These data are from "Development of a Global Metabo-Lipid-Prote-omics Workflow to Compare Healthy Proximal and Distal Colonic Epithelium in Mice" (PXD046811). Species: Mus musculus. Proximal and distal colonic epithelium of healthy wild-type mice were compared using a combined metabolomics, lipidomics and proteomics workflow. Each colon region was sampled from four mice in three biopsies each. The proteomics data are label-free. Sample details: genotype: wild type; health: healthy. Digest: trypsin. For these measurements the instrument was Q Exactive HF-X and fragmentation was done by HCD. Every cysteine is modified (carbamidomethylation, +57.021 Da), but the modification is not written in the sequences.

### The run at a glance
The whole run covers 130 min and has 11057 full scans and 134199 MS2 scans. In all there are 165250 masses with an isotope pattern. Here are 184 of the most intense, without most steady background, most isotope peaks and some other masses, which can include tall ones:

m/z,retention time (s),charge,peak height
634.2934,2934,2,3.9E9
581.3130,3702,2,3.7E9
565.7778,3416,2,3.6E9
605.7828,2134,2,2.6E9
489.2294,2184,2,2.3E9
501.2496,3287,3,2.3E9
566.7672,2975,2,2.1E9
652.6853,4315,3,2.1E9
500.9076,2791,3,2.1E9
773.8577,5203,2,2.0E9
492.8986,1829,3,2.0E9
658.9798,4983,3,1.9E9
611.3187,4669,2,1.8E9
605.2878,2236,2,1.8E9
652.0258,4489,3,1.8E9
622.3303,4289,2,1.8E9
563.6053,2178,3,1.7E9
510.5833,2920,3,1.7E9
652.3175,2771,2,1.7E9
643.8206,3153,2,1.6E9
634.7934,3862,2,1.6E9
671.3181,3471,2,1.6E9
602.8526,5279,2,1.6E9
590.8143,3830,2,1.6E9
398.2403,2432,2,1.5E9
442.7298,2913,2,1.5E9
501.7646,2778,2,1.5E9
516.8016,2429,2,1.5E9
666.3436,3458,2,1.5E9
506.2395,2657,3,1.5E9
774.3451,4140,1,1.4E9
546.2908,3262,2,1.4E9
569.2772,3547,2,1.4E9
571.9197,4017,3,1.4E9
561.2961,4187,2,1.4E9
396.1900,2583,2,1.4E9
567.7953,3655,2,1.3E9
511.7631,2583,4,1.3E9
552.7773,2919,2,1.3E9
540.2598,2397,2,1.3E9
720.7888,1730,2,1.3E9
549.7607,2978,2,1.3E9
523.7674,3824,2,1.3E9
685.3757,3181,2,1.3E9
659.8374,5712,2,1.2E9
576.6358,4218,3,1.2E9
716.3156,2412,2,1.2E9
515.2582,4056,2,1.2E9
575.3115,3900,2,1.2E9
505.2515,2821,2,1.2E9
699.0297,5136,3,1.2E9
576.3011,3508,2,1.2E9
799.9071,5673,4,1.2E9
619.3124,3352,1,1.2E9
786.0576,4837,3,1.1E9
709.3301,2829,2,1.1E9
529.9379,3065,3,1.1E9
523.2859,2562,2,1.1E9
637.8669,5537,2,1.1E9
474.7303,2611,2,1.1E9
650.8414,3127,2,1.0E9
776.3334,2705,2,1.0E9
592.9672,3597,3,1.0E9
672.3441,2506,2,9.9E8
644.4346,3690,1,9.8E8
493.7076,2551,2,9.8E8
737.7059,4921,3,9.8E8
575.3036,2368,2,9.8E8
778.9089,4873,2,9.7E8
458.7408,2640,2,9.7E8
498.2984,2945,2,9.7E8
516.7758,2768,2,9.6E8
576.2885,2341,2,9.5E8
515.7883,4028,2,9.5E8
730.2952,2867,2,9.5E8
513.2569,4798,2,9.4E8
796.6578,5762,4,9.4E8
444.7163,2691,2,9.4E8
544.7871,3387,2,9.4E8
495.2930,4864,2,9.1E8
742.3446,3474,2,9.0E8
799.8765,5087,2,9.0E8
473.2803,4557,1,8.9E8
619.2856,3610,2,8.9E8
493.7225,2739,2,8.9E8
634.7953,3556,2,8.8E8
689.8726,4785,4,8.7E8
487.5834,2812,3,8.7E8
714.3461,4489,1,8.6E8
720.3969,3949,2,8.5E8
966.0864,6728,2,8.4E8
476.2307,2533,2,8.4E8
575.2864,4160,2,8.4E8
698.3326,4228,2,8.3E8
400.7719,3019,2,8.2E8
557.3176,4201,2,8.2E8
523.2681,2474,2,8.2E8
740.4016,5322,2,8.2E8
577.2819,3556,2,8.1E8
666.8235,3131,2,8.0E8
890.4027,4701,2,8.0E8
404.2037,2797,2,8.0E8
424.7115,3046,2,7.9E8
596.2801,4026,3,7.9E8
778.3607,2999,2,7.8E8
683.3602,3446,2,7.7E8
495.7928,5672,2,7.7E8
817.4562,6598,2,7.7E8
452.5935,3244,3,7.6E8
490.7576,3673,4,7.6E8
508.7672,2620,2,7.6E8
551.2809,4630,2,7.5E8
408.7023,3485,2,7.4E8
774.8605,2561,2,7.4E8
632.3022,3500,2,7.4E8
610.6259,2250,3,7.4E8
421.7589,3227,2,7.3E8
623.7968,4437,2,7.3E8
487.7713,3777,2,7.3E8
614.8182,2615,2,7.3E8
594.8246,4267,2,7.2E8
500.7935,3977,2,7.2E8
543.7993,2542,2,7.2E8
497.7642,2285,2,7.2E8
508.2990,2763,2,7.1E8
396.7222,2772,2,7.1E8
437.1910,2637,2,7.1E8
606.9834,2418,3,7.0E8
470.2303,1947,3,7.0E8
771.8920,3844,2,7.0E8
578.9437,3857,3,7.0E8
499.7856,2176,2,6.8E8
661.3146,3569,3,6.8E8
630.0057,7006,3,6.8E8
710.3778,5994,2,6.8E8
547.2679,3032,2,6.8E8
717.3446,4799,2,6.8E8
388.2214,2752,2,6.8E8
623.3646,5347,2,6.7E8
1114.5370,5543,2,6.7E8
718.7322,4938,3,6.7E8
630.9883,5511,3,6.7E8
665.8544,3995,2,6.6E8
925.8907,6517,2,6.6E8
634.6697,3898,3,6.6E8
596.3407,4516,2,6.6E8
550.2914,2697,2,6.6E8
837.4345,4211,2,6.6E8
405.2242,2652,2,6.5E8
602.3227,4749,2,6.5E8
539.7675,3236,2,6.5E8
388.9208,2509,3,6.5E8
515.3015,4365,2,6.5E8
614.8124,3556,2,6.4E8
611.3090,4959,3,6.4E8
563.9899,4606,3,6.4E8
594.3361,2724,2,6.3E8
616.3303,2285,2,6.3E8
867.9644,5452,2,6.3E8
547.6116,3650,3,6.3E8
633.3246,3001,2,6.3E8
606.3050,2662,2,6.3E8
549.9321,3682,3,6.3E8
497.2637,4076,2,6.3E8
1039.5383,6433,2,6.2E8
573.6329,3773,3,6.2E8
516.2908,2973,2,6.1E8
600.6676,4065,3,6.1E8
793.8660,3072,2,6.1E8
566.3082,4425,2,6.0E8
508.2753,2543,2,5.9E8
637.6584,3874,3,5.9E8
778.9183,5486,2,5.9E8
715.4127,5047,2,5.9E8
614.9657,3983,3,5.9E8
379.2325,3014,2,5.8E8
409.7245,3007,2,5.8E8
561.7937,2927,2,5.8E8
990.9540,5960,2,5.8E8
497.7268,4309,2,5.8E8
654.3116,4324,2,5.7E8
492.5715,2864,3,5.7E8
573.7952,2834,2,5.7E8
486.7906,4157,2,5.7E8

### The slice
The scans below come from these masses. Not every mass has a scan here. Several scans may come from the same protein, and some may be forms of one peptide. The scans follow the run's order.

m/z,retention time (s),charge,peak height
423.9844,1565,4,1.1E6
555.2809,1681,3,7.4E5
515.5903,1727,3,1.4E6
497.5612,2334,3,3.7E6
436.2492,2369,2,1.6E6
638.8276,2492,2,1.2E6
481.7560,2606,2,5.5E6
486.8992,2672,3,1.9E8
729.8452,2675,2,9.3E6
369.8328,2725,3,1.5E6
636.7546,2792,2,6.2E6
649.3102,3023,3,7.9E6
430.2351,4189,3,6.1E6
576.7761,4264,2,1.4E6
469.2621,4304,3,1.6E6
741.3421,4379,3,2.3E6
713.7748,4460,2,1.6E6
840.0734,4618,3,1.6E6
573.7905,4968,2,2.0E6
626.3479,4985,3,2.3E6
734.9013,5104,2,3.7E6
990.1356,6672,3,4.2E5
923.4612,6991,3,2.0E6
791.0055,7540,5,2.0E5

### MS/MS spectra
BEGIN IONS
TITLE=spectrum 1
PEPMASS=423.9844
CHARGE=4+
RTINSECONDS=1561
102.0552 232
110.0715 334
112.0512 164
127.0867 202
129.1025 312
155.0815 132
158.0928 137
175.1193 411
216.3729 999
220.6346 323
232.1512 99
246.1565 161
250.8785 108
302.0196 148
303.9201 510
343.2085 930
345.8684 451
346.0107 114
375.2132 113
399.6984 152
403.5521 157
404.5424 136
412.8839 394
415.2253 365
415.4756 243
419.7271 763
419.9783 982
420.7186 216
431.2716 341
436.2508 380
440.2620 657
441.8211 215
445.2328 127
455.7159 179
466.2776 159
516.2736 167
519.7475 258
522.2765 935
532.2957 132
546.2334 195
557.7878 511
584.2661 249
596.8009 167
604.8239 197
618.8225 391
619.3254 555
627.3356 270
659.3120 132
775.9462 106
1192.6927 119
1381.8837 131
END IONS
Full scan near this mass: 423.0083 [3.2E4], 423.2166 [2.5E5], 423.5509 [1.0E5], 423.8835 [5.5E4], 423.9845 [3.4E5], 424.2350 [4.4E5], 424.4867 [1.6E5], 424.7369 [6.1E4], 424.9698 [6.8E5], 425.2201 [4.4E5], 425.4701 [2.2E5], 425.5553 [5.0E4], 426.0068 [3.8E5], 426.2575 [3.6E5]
Possible sequences:
* KEENRRPLTEPPAR | firm
Source protein: UBX domain-containing protein 7 (Ubxn7, Q6P5G6)
Fragment assignments:
- Imm-E, 102.0552
- y1-NH3, 158.0928
- y1, 175.1193
- y4 2+, 220.6346
- y2, 246.1565
- y3, 343.2085
- p-NH3 4+, 419.7271
- p-NH3 4+ iso1, 419.9783
- y11 3+, 436.2508
- y4, 440.2620
- y13 3+, 522.2765
- b10-NH3 2+, 618.8225
- b10-NH3 2+ iso1, 619.3254
- b10 2+, 627.3356
- y10, 1192.6927

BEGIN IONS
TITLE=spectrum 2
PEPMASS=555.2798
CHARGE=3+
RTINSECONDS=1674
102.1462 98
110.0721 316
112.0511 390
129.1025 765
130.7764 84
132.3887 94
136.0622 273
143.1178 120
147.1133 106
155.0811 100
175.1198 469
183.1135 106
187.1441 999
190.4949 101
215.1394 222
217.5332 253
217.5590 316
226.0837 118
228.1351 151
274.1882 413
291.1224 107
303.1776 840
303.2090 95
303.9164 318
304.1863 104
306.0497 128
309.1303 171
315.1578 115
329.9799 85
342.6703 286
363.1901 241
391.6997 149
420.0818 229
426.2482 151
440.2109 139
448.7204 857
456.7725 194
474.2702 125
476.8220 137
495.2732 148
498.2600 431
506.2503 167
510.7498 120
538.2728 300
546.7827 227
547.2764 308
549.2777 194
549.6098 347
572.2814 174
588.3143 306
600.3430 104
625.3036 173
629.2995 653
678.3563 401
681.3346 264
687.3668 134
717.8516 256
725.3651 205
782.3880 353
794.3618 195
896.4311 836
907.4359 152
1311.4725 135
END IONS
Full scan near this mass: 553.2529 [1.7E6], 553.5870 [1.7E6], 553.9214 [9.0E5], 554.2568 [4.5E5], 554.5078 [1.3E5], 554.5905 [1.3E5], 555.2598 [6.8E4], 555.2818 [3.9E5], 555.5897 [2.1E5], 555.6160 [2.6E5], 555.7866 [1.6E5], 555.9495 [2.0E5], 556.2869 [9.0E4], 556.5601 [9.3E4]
Possible sequences:
* NGHGAASAAGLKGPGDQR | good
Source protein: Ethanolamine-phosphate cytidylyltransferase (Pcyt2, Q922E4)
Fragment assignments:
- Imm-H, 110.0721
- y1, 175.1198
- b3-H2O, 291.1224
- y2, 303.1776
- b3, 309.1303
- y6 2+, 315.1578
- y16 3+, 498.2600
- b13-NH3 2+, 538.2728
- b13 2+, 546.7827
- p-H2O 3+, 549.2777
- p-NH3 3+, 549.6098
- y5, 572.2814
- y6, 629.2995
- y15 2+, 678.3563
- b16 2+, 681.3346
- b10, 794.3618
- b11, 907.4359

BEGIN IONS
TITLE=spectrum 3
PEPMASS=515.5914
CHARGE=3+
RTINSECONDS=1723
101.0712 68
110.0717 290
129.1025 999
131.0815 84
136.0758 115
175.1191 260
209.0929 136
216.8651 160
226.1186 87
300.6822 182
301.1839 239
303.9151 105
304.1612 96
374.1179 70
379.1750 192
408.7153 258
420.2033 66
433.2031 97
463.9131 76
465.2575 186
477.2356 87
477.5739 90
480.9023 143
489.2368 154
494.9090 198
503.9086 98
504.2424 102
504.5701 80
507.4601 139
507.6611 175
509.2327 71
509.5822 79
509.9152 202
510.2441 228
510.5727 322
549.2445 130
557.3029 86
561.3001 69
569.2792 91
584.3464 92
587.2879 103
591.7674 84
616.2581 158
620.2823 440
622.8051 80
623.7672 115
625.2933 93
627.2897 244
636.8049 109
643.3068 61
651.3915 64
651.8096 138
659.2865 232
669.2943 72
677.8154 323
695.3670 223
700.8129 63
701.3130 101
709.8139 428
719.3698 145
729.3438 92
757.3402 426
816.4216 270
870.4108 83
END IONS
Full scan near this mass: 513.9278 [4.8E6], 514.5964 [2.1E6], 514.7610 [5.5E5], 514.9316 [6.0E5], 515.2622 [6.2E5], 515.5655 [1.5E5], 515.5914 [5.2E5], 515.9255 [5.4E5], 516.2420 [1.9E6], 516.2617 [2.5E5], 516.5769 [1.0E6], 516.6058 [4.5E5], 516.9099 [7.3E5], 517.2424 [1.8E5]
Possible sequences:
* NKEEDLPSAKEER | firm
Source protein: Endoplasmic reticulum lectin 1 (Erlec1, Q8VEH8)
Fragment assignments:
- y1, 175.1191
- b2-NH3, 226.1186
- y2, 304.1612
- internal EED, 374.1179
- y7 2+, 408.7153
- y3, 433.2031
- y8 2+, 465.2575
- y12 3+, 477.5739
- p-H2O 3+, 509.5822
- p-NH3 3+, 509.9152
- y4, 561.3001
- y10 2+, 587.2879
- b5, 616.2581
- y11-NH3 2+, 643.3068
- y11 2+, 651.8096
- y6, 719.3698
- b6, 729.3438
- y7, 816.4216

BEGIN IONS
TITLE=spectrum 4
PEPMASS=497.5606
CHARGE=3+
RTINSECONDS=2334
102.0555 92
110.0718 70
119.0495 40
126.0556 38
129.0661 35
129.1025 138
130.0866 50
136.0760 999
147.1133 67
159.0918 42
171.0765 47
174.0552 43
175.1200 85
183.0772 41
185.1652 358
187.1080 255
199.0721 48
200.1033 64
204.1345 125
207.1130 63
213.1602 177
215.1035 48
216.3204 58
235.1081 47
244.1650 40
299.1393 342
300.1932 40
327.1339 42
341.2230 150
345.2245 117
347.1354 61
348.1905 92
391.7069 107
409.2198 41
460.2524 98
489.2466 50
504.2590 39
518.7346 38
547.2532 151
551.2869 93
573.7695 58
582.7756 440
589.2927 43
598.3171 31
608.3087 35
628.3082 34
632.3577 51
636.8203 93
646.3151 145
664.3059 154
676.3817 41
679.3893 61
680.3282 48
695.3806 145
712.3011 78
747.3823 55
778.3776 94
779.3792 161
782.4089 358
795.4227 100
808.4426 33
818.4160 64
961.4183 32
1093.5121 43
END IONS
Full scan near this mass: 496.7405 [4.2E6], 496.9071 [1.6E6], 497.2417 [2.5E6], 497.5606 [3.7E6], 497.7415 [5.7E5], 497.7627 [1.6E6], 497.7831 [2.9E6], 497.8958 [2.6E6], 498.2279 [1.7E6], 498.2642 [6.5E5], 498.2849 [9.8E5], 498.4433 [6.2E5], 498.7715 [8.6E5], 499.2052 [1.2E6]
Possible sequences:
* YYAGW(diox)ADKYHGK | good
Source protein: Aldehyde dehydrogenase, mitochondrial (Aldh2, P47738)
Fragment assignments:
- Imm-H, 110.0718
- internal AG, 129.0661
- y1-H2O, 129.1025
- y1-NH3, 130.0866
- Imm-Y, 136.0760
- y1, 147.1133
- Imm-W, 159.0918
- y2-NH3, 187.1080
- y2, 204.1345
- internal YA-CO, 207.1130
- internal YA, 235.1081
- a2, 299.1393
- b2, 327.1339
- internal AGW(diox), 347.1354
- y4, 504.2590
- y9 2+, 547.2532
- y10-H2O 2+, 573.7695
- y10 2+, 582.7756
- y5, 632.3577
- y11 2+, 664.3059
- y6, 747.3823
- y7, 818.4160
- y9, 1093.5121

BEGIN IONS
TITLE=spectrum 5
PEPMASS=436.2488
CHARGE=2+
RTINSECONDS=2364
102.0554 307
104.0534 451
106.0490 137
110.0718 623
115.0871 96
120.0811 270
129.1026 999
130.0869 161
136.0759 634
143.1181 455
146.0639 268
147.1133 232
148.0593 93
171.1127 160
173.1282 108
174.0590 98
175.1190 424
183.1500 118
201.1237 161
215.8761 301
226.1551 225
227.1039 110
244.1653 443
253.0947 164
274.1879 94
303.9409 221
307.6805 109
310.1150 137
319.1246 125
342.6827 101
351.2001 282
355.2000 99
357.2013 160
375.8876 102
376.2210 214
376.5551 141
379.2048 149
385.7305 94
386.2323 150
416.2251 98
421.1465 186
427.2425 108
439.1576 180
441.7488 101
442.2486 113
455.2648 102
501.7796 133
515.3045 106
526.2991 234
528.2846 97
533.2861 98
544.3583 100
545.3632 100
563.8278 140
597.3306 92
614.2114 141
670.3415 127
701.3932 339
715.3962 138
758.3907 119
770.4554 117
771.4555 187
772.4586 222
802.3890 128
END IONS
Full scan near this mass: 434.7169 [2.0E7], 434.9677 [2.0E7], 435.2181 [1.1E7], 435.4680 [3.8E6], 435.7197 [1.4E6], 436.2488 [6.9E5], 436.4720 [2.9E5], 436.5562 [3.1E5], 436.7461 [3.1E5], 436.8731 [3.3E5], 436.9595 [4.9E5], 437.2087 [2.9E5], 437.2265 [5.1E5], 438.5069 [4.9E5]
Possible sequences:
* LGSPWRR | good
Source protein: Aldehyde dehydrogenase, mitochondrial (Aldh2, P47738) (or a close relative)
Fragment assignments:
- a2, 143.1181
- b2, 171.1127
- y1, 175.1190
- y4 2+, 307.6805
- y5-NH3 2+, 342.6827
- y5 2+, 351.2001
- b4, 355.2000
- p-H2O 2+, 427.2425
- y4-NH3, 597.3306
- y5, 701.3932
- y6, 758.3907

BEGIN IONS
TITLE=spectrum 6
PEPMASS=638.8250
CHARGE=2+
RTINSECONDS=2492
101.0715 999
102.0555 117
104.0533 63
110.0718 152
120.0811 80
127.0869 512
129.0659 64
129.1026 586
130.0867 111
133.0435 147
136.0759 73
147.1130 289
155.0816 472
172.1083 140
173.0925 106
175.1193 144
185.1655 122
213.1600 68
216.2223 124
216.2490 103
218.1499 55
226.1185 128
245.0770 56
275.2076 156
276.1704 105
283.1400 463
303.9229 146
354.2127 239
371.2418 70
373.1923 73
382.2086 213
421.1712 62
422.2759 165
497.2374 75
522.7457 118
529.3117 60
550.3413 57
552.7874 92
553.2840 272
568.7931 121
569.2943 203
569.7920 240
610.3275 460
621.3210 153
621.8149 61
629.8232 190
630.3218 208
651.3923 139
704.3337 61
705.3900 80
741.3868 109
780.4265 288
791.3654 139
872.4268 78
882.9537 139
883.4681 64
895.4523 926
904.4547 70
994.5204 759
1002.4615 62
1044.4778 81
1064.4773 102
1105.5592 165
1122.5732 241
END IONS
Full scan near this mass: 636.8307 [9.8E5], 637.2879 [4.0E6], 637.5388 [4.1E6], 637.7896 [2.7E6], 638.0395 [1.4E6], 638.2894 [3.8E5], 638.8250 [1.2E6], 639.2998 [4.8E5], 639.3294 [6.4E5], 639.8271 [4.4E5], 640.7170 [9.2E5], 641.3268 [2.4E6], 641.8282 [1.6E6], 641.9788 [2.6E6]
Possible sequences:
* GPQVDETQFKK | good
Source protein: Aldehyde dehydrogenase, mitochondrial (Aldh2, P47738)
Fragment assignments:
- Imm-Q, 101.0715
- Imm-E, 102.0555
- Imm-F, 120.0811
- a2, 127.0869
- y1-H2O, 129.1026
- y1-NH3, 130.0867
- y1, 147.1130
- b2, 155.0816
- internal PQ, 226.1185
- internal DE, 245.0770
- y2, 275.2076
- internal FK, 276.1704
- b3, 283.1400
- a4, 354.2127
- b4, 382.2086
- y3, 422.2759
- b5, 497.2374
- y9-H2O 2+, 552.7874
- y9-NH3 2+, 553.2840
- p-H2O 2+, 629.8232
- p-NH3 2+, 630.3218
- y6, 780.4265
- y7, 895.4523
- y8, 994.5204
- b9, 1002.4615
- y9-NH3, 1105.5592
- y9, 1122.5732

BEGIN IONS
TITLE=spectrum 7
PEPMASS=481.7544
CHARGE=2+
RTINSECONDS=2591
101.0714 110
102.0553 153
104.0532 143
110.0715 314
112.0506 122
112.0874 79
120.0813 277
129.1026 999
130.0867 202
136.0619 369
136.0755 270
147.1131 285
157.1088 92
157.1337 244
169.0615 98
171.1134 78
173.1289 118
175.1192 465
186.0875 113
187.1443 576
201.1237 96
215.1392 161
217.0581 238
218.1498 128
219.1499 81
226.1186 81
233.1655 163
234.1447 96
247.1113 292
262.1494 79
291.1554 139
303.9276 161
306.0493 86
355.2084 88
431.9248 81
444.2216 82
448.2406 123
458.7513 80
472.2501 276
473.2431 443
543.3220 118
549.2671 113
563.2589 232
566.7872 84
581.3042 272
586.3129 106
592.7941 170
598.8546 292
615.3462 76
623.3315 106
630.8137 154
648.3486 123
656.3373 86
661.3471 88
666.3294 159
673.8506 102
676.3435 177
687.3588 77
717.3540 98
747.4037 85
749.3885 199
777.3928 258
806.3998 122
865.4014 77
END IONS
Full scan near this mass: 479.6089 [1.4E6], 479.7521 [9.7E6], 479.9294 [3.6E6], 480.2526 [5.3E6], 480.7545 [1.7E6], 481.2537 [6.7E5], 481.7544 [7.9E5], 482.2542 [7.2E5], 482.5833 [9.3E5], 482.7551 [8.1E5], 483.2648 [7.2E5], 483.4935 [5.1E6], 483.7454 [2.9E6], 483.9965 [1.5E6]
Possible sequences:
* RNLMAMAR | good
Source protein: Synaptic vesicle membrane protein VAT-1 homolog (Vat1, Q62465)
Fragment assignments:
- Imm-M, 104.0532
- Imm-R-NH3, 112.0874
- y1-H2O, 157.1088
- y1, 175.1192
- p-NH3 2+, 473.2431
- b5, 586.3129
- b6, 717.3540
- y7, 806.3998

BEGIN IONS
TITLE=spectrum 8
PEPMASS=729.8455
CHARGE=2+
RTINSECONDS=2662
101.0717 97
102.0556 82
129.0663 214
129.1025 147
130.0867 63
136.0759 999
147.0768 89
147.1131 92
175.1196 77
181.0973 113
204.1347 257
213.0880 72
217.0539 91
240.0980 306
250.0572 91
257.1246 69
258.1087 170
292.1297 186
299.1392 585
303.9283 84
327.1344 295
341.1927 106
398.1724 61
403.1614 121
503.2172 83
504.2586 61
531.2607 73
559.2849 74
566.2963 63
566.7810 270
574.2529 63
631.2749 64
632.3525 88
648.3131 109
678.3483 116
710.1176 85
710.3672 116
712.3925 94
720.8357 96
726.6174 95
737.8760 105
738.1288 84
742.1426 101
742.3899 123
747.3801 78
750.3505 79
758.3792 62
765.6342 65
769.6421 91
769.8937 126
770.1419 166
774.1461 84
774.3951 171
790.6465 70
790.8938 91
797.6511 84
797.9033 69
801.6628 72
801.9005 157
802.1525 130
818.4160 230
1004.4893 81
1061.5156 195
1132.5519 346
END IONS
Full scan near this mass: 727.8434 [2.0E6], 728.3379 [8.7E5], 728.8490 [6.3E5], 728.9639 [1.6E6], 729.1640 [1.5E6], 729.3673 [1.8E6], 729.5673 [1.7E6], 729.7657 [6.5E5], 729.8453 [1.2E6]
Against scan 4, this peptide measures about 31.98 Da lighter. The peaks in common include scan 4's b2, y1, y2, y4, y5, y6 and y7. Shifted by that mass, divided by the ion's charge: that scan's y9 to 1061.5156, y9 2+ to 531.2607, y10 2+ to 566.7810, y11 2+ to 648.3131.
Possible sequences:
* YYAGWADKYHGK | firm
Source protein: Aldehyde dehydrogenase, mitochondrial (Aldh2, P47738)
Fragment assignments:
- internal AG-CO, 101.0717
- internal AG, 129.0663
- y1-H2O, 129.1025
- y1-NH3, 130.0867
- Imm-Y, 136.0759
- y1, 147.1131
- y2, 204.1347
- internal YAG, 292.1297
- a2, 299.1392
- b2, 327.1344
- y3, 341.1927
- b3, 398.1724
- y4, 504.2586
- y9 2+, 531.2607
- y10 2+, 566.7810
- y5, 632.3525
- y11 2+, 648.3131
- p-H2O 2+, 720.8357
- y6, 747.3801
- y7, 818.4160
- y8, 1004.4893
- y9, 1061.5156
- y10, 1132.5519

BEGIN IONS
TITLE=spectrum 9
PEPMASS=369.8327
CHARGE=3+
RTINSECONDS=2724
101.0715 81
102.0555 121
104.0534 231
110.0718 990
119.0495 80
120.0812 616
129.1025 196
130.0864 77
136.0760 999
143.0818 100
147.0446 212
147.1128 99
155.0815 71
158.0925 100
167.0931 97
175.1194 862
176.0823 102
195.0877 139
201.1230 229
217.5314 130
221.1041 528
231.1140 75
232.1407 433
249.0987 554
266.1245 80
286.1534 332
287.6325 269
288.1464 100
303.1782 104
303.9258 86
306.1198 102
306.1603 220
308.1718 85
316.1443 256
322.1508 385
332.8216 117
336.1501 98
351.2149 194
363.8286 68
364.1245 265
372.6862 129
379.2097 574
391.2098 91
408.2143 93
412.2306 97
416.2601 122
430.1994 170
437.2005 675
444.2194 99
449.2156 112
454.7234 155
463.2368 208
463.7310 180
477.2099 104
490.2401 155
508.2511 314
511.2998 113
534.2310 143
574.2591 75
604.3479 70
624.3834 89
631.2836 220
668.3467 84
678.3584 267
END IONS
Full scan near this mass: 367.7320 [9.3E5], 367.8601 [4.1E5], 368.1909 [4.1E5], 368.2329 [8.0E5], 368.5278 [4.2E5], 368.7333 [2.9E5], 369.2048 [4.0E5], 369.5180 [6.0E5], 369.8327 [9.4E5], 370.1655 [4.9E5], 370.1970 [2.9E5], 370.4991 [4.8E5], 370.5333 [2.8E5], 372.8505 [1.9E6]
Possible sequences:
* (pyro)-QHDLGHMMR | firm
Source protein: Fibronectin (Fn1, P11276)
Fragment assignments:
- Imm-Q, 101.0715
- Imm-M, 104.0534
- Imm-H, 110.0718
- y1-NH3, 158.0925
- internal GH-CO, 167.0931
- y1, 175.1194
- internal GH, 195.0877
- a2, 221.1041
- b2, 249.0987
- y4 2+, 287.6325
- y2, 306.1603
- internal LGH, 308.1718
- y5 2+, 316.1443
- y8 3+, 332.8216
- b6 2+, 336.1501
- p-H2O 3+, 363.8286
- b3, 364.1245
- y6 2+, 372.6862
- y7 2+, 430.1994
- y3, 437.2005
- a4, 449.2156
- b4, 477.2099
- b5, 534.2310
- y4, 574.2591
- y5, 631.2836

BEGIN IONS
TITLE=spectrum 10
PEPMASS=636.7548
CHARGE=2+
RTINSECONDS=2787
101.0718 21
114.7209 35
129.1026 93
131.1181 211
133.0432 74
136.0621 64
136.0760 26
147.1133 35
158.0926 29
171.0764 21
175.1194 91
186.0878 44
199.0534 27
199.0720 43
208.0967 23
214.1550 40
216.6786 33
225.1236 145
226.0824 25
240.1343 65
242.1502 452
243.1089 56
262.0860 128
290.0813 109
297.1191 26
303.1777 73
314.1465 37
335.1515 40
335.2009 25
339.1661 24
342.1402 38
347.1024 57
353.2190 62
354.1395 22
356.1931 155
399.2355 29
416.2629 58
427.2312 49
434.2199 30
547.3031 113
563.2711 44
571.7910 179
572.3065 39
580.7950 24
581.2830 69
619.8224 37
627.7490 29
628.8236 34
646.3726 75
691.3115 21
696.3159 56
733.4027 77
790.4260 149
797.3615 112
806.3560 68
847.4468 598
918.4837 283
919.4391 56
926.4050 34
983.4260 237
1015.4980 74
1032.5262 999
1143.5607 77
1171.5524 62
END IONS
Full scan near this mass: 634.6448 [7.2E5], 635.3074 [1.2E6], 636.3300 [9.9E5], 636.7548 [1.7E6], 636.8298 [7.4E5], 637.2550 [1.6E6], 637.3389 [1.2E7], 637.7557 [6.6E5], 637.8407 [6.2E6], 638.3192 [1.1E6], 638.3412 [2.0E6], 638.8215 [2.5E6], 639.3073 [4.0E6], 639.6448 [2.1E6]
Possible sequences:
* CEGETDFVCR | firm
Source protein: Plasminogen (Plg, P20918)
Fragment assignments:
- a1, 133.0432
- y1-NH3, 158.0926
- y1, 175.1194
- a2, 262.0860
- b2, 290.0813
- y2, 335.1515
- b3, 347.1024
- y3, 434.2199
- y4, 581.2830
- p-H2O 2+, 627.7490
- y5, 696.3159
- y6, 797.3615
- y7, 926.4050
- y8, 983.4260
Likely interfering peptide: IQNAGGSVMIQR [z=2] - b2 242.1502, y2 303.1777, b3 356.1931, y3 416.2629, b4 427.2312, y4 547.3031, y5 646.3726, y6 733.4027, y7 790.4260, y8 847.4468, y9 918.4837, y10 1032.5262

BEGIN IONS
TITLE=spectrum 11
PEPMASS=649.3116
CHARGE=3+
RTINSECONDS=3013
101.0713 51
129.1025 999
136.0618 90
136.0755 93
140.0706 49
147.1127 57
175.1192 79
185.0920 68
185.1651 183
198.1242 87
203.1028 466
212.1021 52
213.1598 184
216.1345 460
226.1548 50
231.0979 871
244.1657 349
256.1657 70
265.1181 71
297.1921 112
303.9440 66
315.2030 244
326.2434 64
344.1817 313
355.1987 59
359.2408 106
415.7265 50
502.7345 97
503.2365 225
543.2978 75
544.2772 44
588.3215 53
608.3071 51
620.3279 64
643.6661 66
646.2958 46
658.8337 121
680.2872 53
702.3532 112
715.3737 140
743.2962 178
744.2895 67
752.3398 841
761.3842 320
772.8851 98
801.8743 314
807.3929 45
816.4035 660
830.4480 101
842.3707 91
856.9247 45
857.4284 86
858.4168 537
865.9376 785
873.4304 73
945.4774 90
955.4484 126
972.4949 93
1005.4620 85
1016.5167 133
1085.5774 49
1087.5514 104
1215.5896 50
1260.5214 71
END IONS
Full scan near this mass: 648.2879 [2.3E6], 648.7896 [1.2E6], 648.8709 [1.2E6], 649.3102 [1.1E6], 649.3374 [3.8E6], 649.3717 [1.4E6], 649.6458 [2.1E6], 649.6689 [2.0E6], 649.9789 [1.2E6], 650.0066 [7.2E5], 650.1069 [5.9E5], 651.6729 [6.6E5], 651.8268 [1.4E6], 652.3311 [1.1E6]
Possible sequences:
* TEIVPDRDGSDPYQEPK | good
Source protein: Ethanolamine-phosphate cytidylyltransferase (Pcyt2, Q922E4)
Fragment assignments:
- Imm-Q, 101.0713
- y1-H2O, 129.1025
- Imm-Y, 136.0755
- y1, 147.1127
- a2, 203.1028
- y2-H2O, 226.1548
- b2, 231.0979
- y2, 244.1657
- b3, 344.1817
- y3-H2O, 355.1987
- y11 2+, 646.2958
- y13 2+, 752.3398
- y6, 761.3842
- y14 2+, 801.8743
- y15 2+, 858.4168

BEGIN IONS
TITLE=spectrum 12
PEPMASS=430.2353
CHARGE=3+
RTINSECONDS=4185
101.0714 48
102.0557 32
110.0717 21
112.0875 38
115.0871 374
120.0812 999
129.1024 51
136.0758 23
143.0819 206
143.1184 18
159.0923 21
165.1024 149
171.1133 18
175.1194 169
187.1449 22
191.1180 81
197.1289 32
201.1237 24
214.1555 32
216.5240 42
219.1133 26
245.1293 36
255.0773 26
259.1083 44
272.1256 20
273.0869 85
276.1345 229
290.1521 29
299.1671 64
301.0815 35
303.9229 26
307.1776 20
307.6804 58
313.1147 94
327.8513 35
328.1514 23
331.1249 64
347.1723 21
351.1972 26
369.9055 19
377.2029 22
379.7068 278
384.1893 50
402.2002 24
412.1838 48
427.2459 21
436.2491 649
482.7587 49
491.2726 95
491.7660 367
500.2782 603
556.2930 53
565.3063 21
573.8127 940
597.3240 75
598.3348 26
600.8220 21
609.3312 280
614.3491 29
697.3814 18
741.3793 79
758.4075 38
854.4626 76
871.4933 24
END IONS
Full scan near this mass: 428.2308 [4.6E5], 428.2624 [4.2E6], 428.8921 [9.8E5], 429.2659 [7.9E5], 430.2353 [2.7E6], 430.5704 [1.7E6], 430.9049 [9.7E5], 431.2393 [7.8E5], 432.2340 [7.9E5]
Against scan 5, this peptide measures about 417.20 Da heavier. Recurring here: that scan's y1, y4 2+, y5 2+ and y6.
Possible sequences:
* AAFQLGSPWRR | firm
Source protein: Aldehyde dehydrogenase, mitochondrial (Aldh2, P47738)
Fragment assignments:
- Imm-Q, 101.0714
- Imm-R-NH3, 112.0875
- a2, 115.0871
- Imm-F, 120.0812
- b2, 143.0819
- internal LG-CO, 143.1184
- Imm-W, 159.0923
- internal LG, 171.1133
- y1, 175.1194
- internal AF-CO, 191.1180
- internal AF, 219.1133
- internal FQ, 276.1345
- b3, 290.1521
- y4-NH3 2+, 299.1671
- y4 2+, 307.6804
- internal AFQ, 347.1723
- y5 2+, 351.1972
- y6 2+, 379.7068
- y7-H2O 2+, 427.2459
- y7 2+, 436.2491
- y8-H2O 2+, 491.2726
- y8-NH3 2+, 491.7660
- y8 2+, 500.2782
- y9 2+, 573.8127
- y4-NH3, 597.3240
- y10-NH3 2+, 600.8220
- y10 2+, 609.3312
- y4, 614.3491
- y6-NH3, 741.3793
- y6, 758.4075
- y7-NH3, 854.4626
- y7, 871.4933

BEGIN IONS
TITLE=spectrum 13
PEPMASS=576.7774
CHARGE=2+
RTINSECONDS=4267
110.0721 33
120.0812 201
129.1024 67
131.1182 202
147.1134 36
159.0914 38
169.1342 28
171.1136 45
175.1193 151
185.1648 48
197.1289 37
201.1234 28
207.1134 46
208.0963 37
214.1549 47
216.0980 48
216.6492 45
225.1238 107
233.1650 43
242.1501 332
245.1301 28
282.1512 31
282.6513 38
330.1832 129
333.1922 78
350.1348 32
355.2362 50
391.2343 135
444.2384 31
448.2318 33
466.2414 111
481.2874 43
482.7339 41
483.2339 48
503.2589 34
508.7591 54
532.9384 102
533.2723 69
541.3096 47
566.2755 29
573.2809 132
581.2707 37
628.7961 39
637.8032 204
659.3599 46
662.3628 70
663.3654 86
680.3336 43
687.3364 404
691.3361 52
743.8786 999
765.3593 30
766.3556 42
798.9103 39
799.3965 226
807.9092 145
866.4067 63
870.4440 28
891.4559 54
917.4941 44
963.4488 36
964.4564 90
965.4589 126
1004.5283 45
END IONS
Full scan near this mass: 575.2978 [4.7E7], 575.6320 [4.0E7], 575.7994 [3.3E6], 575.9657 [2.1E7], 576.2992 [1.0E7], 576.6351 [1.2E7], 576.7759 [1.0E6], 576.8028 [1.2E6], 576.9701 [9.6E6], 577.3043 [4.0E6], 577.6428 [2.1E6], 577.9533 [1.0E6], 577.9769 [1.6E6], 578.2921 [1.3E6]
Possible sequences:
* NTAWVSFDGR | good
Source protein: NAD kinase (Nadk, P58058)
Fragment assignments:
- Imm-F, 120.0812
- Imm-W, 159.0914
- y1, 175.1193
- b2, 216.0980
- y5, 581.2707
- y6, 680.3336
- y7, 866.4067

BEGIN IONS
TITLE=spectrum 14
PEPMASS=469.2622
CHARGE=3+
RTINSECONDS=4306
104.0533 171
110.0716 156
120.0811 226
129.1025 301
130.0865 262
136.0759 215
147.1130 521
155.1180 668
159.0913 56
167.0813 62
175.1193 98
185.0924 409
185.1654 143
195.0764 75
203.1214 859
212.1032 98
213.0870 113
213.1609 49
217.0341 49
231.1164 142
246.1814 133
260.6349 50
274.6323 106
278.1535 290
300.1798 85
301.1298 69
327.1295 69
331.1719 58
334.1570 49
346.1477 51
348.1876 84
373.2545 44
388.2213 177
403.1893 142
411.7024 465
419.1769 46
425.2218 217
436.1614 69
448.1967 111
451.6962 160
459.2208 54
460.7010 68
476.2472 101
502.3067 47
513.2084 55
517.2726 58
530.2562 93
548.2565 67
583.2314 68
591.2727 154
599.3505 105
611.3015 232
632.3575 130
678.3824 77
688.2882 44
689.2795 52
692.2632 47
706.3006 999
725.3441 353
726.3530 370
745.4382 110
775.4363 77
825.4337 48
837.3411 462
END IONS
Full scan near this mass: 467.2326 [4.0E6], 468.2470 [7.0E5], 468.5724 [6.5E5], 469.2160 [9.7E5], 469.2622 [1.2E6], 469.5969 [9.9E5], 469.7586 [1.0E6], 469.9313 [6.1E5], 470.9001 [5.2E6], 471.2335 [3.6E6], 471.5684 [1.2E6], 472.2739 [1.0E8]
Possible sequences:
* HTATHLLSWALR | tentative
Source protein: Alanine--tRNA ligase, mitochondrial (Aars2, Q14CH7), if the peptide is right
Fragment assignments:
- Imm-H, 110.0716
- Imm-W, 159.0913
- y1, 175.1193
- b5 2+, 274.6323
- b6 2+, 331.1719
- b5-H2O, 530.2562
- b5, 548.2565
- y5, 632.3575
- y6, 745.4382

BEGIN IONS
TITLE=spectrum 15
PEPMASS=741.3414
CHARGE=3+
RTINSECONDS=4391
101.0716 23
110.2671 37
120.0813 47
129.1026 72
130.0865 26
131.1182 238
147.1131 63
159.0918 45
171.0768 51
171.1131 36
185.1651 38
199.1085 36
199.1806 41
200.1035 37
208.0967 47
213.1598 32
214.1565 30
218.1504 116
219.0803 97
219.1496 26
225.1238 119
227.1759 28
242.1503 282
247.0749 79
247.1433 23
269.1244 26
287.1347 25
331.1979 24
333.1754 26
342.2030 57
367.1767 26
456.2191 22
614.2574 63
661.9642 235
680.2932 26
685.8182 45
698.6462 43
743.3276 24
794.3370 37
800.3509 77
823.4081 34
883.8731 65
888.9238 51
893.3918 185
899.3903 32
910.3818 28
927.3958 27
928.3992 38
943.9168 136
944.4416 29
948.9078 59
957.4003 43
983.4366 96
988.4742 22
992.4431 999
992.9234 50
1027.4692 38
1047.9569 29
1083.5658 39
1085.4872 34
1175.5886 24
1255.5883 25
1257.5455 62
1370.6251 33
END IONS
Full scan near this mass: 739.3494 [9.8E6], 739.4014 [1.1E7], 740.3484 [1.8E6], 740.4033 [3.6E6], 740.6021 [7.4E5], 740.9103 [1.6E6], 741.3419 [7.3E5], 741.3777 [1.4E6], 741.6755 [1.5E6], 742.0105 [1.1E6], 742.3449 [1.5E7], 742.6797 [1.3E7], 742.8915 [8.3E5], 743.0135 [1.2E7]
Possible sequences:
* DMAQMNDLQAQIEESNKEK | good
Source protein: Unconventional myosin-XVIIIa (Myo18a, Q9JMH9)
Fragment assignments:
- Imm-Q, 101.0716
- y1-H2O, 129.1026
- y1-NH3, 130.0865
- y1, 147.1131
- a2, 219.0803
- b2, 247.0749
- y14 2+, 823.4081
- y15 2+, 888.9238
- y16-NH3 2+, 944.4416
- y17 2+, 988.4742
- y10, 1175.5886

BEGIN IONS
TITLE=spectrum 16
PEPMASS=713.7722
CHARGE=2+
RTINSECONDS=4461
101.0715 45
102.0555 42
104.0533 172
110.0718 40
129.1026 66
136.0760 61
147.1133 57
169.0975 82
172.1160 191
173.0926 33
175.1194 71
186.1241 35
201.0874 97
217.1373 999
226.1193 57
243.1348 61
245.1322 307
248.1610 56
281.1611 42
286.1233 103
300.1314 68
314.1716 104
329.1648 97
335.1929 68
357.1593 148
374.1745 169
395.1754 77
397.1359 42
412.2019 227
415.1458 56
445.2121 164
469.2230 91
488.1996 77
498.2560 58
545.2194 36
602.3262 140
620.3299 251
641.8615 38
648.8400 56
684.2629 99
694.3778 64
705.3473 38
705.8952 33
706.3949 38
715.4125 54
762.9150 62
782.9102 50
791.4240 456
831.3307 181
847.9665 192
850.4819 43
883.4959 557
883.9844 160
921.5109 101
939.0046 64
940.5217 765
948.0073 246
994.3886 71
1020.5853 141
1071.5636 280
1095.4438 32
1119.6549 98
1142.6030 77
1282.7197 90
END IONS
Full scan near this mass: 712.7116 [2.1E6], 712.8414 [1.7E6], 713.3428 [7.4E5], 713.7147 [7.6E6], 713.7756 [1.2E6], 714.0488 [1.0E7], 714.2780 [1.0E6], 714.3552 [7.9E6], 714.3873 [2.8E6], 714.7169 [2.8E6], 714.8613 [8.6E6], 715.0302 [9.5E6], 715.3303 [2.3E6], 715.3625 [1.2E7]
Possible sequences:
* ESDTYFCMSMR | good
Source protein: Peptidyl-glycine alpha-amidating monooxygenase (Pam, P97467)
Fragment assignments:
- a1, 102.0555
- Imm-M, 104.0533
- Imm-Y, 136.0760
- y1, 175.1194
- b4-H2O, 415.1458
- y5, 684.2629
- y6, 831.3307
- y7, 994.3886
- y8, 1095.4438
Likely interfering peptide: MIEAIGNQYVVARPVYSTK [z=3] - y1 147.1133, b2 245.1322, y2 248.1610, y3 335.1929, b3 374.1745, b4 445.2121, y4 498.2560, y6 694.3778, y7 850.4819, y8 921.5109, y9 1020.5853, y10 1119.6549, y11 1282.7197

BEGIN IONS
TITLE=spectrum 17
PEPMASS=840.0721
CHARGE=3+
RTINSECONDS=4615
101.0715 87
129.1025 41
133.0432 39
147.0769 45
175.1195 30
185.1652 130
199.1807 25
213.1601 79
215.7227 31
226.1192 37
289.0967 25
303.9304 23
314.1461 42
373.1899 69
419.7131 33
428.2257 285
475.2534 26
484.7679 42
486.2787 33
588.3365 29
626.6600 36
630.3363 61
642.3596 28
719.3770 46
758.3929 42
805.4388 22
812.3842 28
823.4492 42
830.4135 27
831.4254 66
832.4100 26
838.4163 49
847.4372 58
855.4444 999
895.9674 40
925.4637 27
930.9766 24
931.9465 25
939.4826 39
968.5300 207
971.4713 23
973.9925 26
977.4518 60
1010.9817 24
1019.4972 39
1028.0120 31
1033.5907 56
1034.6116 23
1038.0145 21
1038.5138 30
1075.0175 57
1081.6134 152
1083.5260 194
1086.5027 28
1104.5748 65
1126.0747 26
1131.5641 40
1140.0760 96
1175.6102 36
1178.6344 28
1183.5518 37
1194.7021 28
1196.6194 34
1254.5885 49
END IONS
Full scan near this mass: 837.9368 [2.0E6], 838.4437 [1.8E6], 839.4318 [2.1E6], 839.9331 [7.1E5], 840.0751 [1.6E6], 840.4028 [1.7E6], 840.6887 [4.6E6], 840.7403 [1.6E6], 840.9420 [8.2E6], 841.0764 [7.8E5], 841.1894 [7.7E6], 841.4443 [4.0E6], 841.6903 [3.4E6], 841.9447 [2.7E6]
Possible sequences:
* VKDQEEELDEQAGSIQMLEQAK | good
Source protein: Unconventional myosin-XVIIIa (Myo18a, Q9JMH9)
Fragment assignments:
- Imm-Q, 101.0715
- y1-H2O, 129.1025
- y4, 475.2534
- y5, 588.3365
- y6, 719.3770
- y7-NH3, 830.4135
- y7, 847.4372
- b8, 971.4713
- b9, 1086.5027
- y10, 1104.5748
- y11, 1175.6102
Likely interfering peptide: VICILSHPIKNTNDANSCQIIIPQNQVNR [z=4] - y1 175.1195, b2 213.1601, b3 373.1899, b4 486.2787, y5 630.3363, y6 758.3929, b7 823.4492, y7 855.4444, y8 968.5300, b9 1033.5907, y9 1081.6134, y10 1194.7021

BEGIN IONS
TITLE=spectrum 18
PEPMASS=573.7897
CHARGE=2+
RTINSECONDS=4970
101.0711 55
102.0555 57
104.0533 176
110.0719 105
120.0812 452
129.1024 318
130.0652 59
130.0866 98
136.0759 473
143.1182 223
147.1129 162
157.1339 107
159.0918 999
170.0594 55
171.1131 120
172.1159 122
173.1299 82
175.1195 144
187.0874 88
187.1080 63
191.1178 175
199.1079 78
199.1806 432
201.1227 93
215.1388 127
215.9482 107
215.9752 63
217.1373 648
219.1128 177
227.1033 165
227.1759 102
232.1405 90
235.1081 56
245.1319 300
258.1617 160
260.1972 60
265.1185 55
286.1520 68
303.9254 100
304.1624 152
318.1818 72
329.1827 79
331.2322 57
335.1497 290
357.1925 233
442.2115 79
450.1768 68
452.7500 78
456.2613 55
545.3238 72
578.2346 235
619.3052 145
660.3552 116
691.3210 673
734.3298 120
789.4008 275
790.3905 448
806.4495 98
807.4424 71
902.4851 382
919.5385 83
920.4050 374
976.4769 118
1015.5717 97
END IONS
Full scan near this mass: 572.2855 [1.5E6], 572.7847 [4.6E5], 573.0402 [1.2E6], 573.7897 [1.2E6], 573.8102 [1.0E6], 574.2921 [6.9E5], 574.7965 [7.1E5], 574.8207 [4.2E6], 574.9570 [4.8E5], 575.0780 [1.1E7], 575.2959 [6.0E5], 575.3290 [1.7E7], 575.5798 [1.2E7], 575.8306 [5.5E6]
Possible sequences:
* GLWVLQDCR | firm
Source protein: tRNA (guanine-N(7)-)-methyltransferase non-catalytic subunit WDR4 (Wdr4, Q9EP82)
Fragment assignments:
- Imm-Q, 101.0711
- a2, 143.1182
- Imm-W, 159.0918
- b2, 171.1131
- y1, 175.1195
- y2, 335.1497
- b3, 357.1925
- y3, 450.1768
- b4, 456.2613
- y4, 578.2346
- y5, 691.3210
- y6, 790.3905
- y7, 976.4769

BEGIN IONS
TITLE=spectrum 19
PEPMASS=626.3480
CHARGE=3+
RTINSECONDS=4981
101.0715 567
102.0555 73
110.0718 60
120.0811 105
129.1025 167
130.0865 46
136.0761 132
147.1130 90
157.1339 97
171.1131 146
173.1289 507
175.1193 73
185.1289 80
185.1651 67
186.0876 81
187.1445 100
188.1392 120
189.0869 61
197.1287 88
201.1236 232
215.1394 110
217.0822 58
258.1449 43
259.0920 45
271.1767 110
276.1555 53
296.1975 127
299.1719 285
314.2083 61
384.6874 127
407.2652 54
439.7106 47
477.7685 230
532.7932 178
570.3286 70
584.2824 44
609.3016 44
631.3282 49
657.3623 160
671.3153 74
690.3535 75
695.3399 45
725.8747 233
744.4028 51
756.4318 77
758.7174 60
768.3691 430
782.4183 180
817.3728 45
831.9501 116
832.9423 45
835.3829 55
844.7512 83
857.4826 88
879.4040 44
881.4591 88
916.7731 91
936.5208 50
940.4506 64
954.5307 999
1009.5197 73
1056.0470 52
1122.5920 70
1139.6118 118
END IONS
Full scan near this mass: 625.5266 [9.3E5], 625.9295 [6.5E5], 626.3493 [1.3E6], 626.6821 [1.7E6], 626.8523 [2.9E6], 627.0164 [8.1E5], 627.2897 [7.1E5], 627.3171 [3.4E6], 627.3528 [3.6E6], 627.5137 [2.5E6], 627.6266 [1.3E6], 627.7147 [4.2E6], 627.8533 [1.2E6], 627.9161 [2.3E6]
Possible sequences:
* LTVIAEQIQHLQEQAR | firm
Source protein: Uncharacterized protein C1orf50 homolog (Q5EBG8)
Fragment assignments:
- Imm-Q, 101.0715
- Imm-E, 102.0555
- Imm-H, 110.0718
- y1, 175.1193
- a2, 187.1445
- b2-H2O, 197.1287
- b2, 215.1394
- b3-H2O, 296.1975
- b3, 314.2083
- y11 2+, 690.3535
- y12 2+, 725.8747
- y6, 744.4028
- y13 2+, 782.4183
- y14 2+, 831.9501
- y7, 881.4591
- y8, 1009.5197

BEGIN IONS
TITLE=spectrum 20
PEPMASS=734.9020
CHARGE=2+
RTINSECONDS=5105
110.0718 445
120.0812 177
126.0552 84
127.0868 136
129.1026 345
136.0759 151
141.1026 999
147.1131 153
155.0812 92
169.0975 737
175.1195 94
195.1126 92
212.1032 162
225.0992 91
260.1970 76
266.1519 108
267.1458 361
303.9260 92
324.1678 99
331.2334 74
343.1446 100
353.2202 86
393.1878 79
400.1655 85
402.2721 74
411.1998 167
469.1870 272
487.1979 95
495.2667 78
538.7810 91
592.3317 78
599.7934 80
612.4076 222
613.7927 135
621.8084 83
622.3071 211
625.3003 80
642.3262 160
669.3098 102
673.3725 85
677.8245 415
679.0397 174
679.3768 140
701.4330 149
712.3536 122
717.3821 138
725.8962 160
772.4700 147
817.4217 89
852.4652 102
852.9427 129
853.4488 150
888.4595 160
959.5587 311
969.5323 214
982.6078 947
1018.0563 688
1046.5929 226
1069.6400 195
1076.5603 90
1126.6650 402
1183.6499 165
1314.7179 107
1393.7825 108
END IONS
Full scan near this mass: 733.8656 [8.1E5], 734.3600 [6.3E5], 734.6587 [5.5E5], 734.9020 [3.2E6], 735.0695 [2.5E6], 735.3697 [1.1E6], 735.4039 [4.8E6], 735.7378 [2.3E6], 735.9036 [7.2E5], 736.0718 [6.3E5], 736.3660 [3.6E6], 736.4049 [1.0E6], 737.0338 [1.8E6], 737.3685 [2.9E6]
Possible sequences:
* GPGMGSPLASVAVVAR | firm
Source protein: a variant or close relative of tRNA N6-adenosine threonylcarbamoyltransferase (Osgep, Q8BWU5)
Fragment assignments:
- a2, 127.0868
- b2, 155.0812
- y1, 175.1195
- b3, 212.1032
- b4, 343.1446
- b5, 400.1655
- b6-H2O, 469.1870
- b6, 487.1979
- y7, 701.4330
- p-H2O 2+, 725.8962
- y8, 772.4700
- y10, 982.6078
- y11, 1069.6400
- y12, 1126.6650
- y14, 1314.7179
Likely interfering peptide: APPPVAYNPIHSPSYPLAAIK [z=3] - y1 147.1131, b2 169.0975, y2 260.1970, b3 266.1519, y3 331.2334, y4 402.2721, y6 612.4076, y9 959.5587, y10 1046.5929, y11 1183.6499, y13 1393.7825

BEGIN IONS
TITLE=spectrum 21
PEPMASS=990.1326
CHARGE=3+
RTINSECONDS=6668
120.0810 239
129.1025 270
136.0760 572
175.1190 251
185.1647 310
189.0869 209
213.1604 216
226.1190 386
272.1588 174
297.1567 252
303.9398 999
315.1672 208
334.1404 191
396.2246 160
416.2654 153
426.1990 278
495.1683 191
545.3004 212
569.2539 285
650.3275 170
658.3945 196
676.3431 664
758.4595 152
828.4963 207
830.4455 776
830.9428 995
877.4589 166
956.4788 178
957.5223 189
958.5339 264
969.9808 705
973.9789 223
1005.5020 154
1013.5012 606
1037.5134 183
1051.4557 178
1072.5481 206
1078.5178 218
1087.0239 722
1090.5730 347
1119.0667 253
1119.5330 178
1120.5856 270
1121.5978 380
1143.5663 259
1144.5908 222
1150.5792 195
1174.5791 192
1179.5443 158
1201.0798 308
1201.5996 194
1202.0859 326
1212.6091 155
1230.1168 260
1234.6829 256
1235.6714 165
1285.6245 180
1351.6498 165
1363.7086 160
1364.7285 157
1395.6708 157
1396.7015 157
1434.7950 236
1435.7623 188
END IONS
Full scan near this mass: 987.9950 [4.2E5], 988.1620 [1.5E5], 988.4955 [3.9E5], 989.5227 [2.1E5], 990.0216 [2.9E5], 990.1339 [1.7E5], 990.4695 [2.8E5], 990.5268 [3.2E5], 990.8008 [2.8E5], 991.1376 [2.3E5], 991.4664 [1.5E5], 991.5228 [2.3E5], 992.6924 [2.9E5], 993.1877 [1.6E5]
Possible sequences:
* STYDTDLFSPLLDAIHQSCGAPPYSGR | good
Source protein: Alanine--tRNA ligase, mitochondrial (Aars2, Q14CH7)
Fragment assignments:
- Imm-F, 120.0810
- Imm-Y, 136.0760
- y1, 175.1190
- b2, 189.0869
- internal GAP, 226.1190
- b3-H2O, 334.1404
- internal YDTD, 495.1683
- y6, 676.3431
- y18 2+, 969.9808
- y19 2+, 1013.5012
- y10, 1051.4557
- y20-NH3 2+, 1078.5178
- y20 2+, 1087.0239
- y21 2+, 1143.5663
- y11, 1179.5443
- y22 2+, 1201.0798

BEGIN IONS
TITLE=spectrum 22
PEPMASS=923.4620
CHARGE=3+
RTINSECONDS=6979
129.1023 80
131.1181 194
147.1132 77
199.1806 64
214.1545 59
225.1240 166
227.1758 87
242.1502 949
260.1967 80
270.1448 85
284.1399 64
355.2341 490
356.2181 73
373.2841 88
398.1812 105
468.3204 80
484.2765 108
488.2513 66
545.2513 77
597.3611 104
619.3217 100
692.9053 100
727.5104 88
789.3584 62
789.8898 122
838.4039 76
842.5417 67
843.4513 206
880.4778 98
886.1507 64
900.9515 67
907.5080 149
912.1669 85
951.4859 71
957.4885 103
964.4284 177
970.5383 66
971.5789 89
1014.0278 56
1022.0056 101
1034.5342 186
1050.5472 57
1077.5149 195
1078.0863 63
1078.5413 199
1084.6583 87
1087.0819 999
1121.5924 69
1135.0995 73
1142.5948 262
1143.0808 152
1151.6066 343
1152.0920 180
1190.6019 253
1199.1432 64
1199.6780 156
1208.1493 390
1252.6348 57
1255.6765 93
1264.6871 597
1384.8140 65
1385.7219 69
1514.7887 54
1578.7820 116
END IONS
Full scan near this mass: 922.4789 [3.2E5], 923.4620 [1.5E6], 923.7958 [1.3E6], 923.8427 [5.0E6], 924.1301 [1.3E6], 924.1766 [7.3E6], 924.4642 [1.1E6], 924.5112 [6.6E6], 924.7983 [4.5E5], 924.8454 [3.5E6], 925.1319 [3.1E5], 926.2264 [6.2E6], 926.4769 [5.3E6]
Possible sequences: no reliable match

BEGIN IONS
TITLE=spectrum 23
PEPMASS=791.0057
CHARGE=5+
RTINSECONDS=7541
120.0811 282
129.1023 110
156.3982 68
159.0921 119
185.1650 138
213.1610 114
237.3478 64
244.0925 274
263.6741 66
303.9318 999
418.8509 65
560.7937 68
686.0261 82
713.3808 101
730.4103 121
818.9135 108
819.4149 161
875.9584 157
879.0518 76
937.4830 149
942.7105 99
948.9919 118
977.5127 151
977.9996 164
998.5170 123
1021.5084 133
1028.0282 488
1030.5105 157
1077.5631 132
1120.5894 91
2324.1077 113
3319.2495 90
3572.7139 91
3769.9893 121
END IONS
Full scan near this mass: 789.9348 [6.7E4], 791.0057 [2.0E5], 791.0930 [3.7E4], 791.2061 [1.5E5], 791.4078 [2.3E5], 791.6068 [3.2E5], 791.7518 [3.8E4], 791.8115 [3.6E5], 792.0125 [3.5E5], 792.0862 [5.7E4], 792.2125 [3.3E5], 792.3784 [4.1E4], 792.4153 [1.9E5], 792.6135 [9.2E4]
Possible sequences:
* LVEWHQLDVSSFLDQVTGFLGEHGQLDGLSSSPPKK | good
Source protein: UBX domain-containing protein 7 (Ubxn7, Q6P5G6)
Fragment assignments:
- Imm-F, 120.0811
- y1-H2O, 129.1023
- Imm-W, 159.0921
- a2, 185.1650
- b2, 213.1610
- internal DQ, 244.0925
- b9 2+, 560.7937
- y7-NH3, 713.3808
- y7, 730.4103
- y16 2+, 818.9135
- y16 2+ iso1, 819.4149
- b16 2+, 948.9919
- y19 2+, 977.5127
- y10-NH3, 998.5170
- b8, 1021.5084
- b18 2+, 1028.0282
- y21 2+, 1077.5631
- b9, 1120.5894

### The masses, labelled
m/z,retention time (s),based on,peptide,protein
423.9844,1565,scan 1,KEENRRPLTEPPAR,Ubxn7
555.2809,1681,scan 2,NGHGAASAAGLKGPGDQR,Pcyt2
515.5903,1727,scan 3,NKEEDLPSAKEER,Erlec1
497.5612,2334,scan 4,YYAGW(diox)ADKYHGK,Aldh2
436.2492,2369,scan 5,LGSPWRR,Aldh2 (or a close relative)
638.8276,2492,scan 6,GPQVDETQFKK,Aldh2
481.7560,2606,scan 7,RNLMAMAR,Vat1
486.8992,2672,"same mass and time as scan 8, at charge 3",YYAGWADKYHGK,Aldh2
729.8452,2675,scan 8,YYAGWADKYHGK,Aldh2
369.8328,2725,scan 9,(pyro)-QHDLGHMMR,Fn1
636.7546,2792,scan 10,CEGETDFVCR,Plg
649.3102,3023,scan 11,TEIVPDRDGSDPYQEPK,Pcyt2
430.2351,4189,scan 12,AAFQLGSPWRR,Aldh2
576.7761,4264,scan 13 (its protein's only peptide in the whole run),NTAWVSFDGR,Nadk (rests on one peptide)
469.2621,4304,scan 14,HTATHLLSWALR (uncertain),"Aars2, if the peptide is right"
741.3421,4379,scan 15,DMAQMNDLQAQIEESNKEK,Myo18a
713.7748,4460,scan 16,ESDTYFCMSMR,Pam
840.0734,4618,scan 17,VKDQEEELDEQAGSIQMLEQAK,Myo18a
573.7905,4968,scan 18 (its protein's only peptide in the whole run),GLWVLQDCR,Wdr4 (rests on one peptide)
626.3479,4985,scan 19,LTVIAEQIQHLQEQAR,Uncharacterized protein C1orf50 homolog (Q5EBG8)
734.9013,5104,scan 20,GPGMGSPLASVAVVAR,a variant or close relative of Osgep
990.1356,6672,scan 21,STYDTDLFSPLLDAIHQSCGAPPYSGR,Aars2
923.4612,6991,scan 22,no label,-
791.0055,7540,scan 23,LVEWHQLDVSSFLDQVTGFLGEHGQLDGLSSSPPKK,Ubxn7

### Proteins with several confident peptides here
- Scans 1 and 23: 2 peptides of UBX domain-containing protein 7 (Ubxn7, Q6P5G6). These scans cover residues 217-252 and 337-350 of its 467 residues.
- Scans 2 and 11: 2 peptides of Ethanolamine-phosphate cytidylyltransferase (Pcyt2, Q922E4). These scans cover residues 4-21 and 328-344 of its 404 residues.
- Scans 4, 5, 6, 8 and 12: 4 peptides of Aldehyde dehydrogenase, mitochondrial (Aldh2, P47738). These scans cover residues 87-97, 150-161 and 361-371 of its 519 residues. 1 of the peptides could also come from a close relative.
- Scans 15 and 17: 2 peptides of Unconventional myosin-XVIIIa (Myo18a, Q9JMH9). These scans cover residues 1547-1568 and 1768-1786 of its 2050 residues.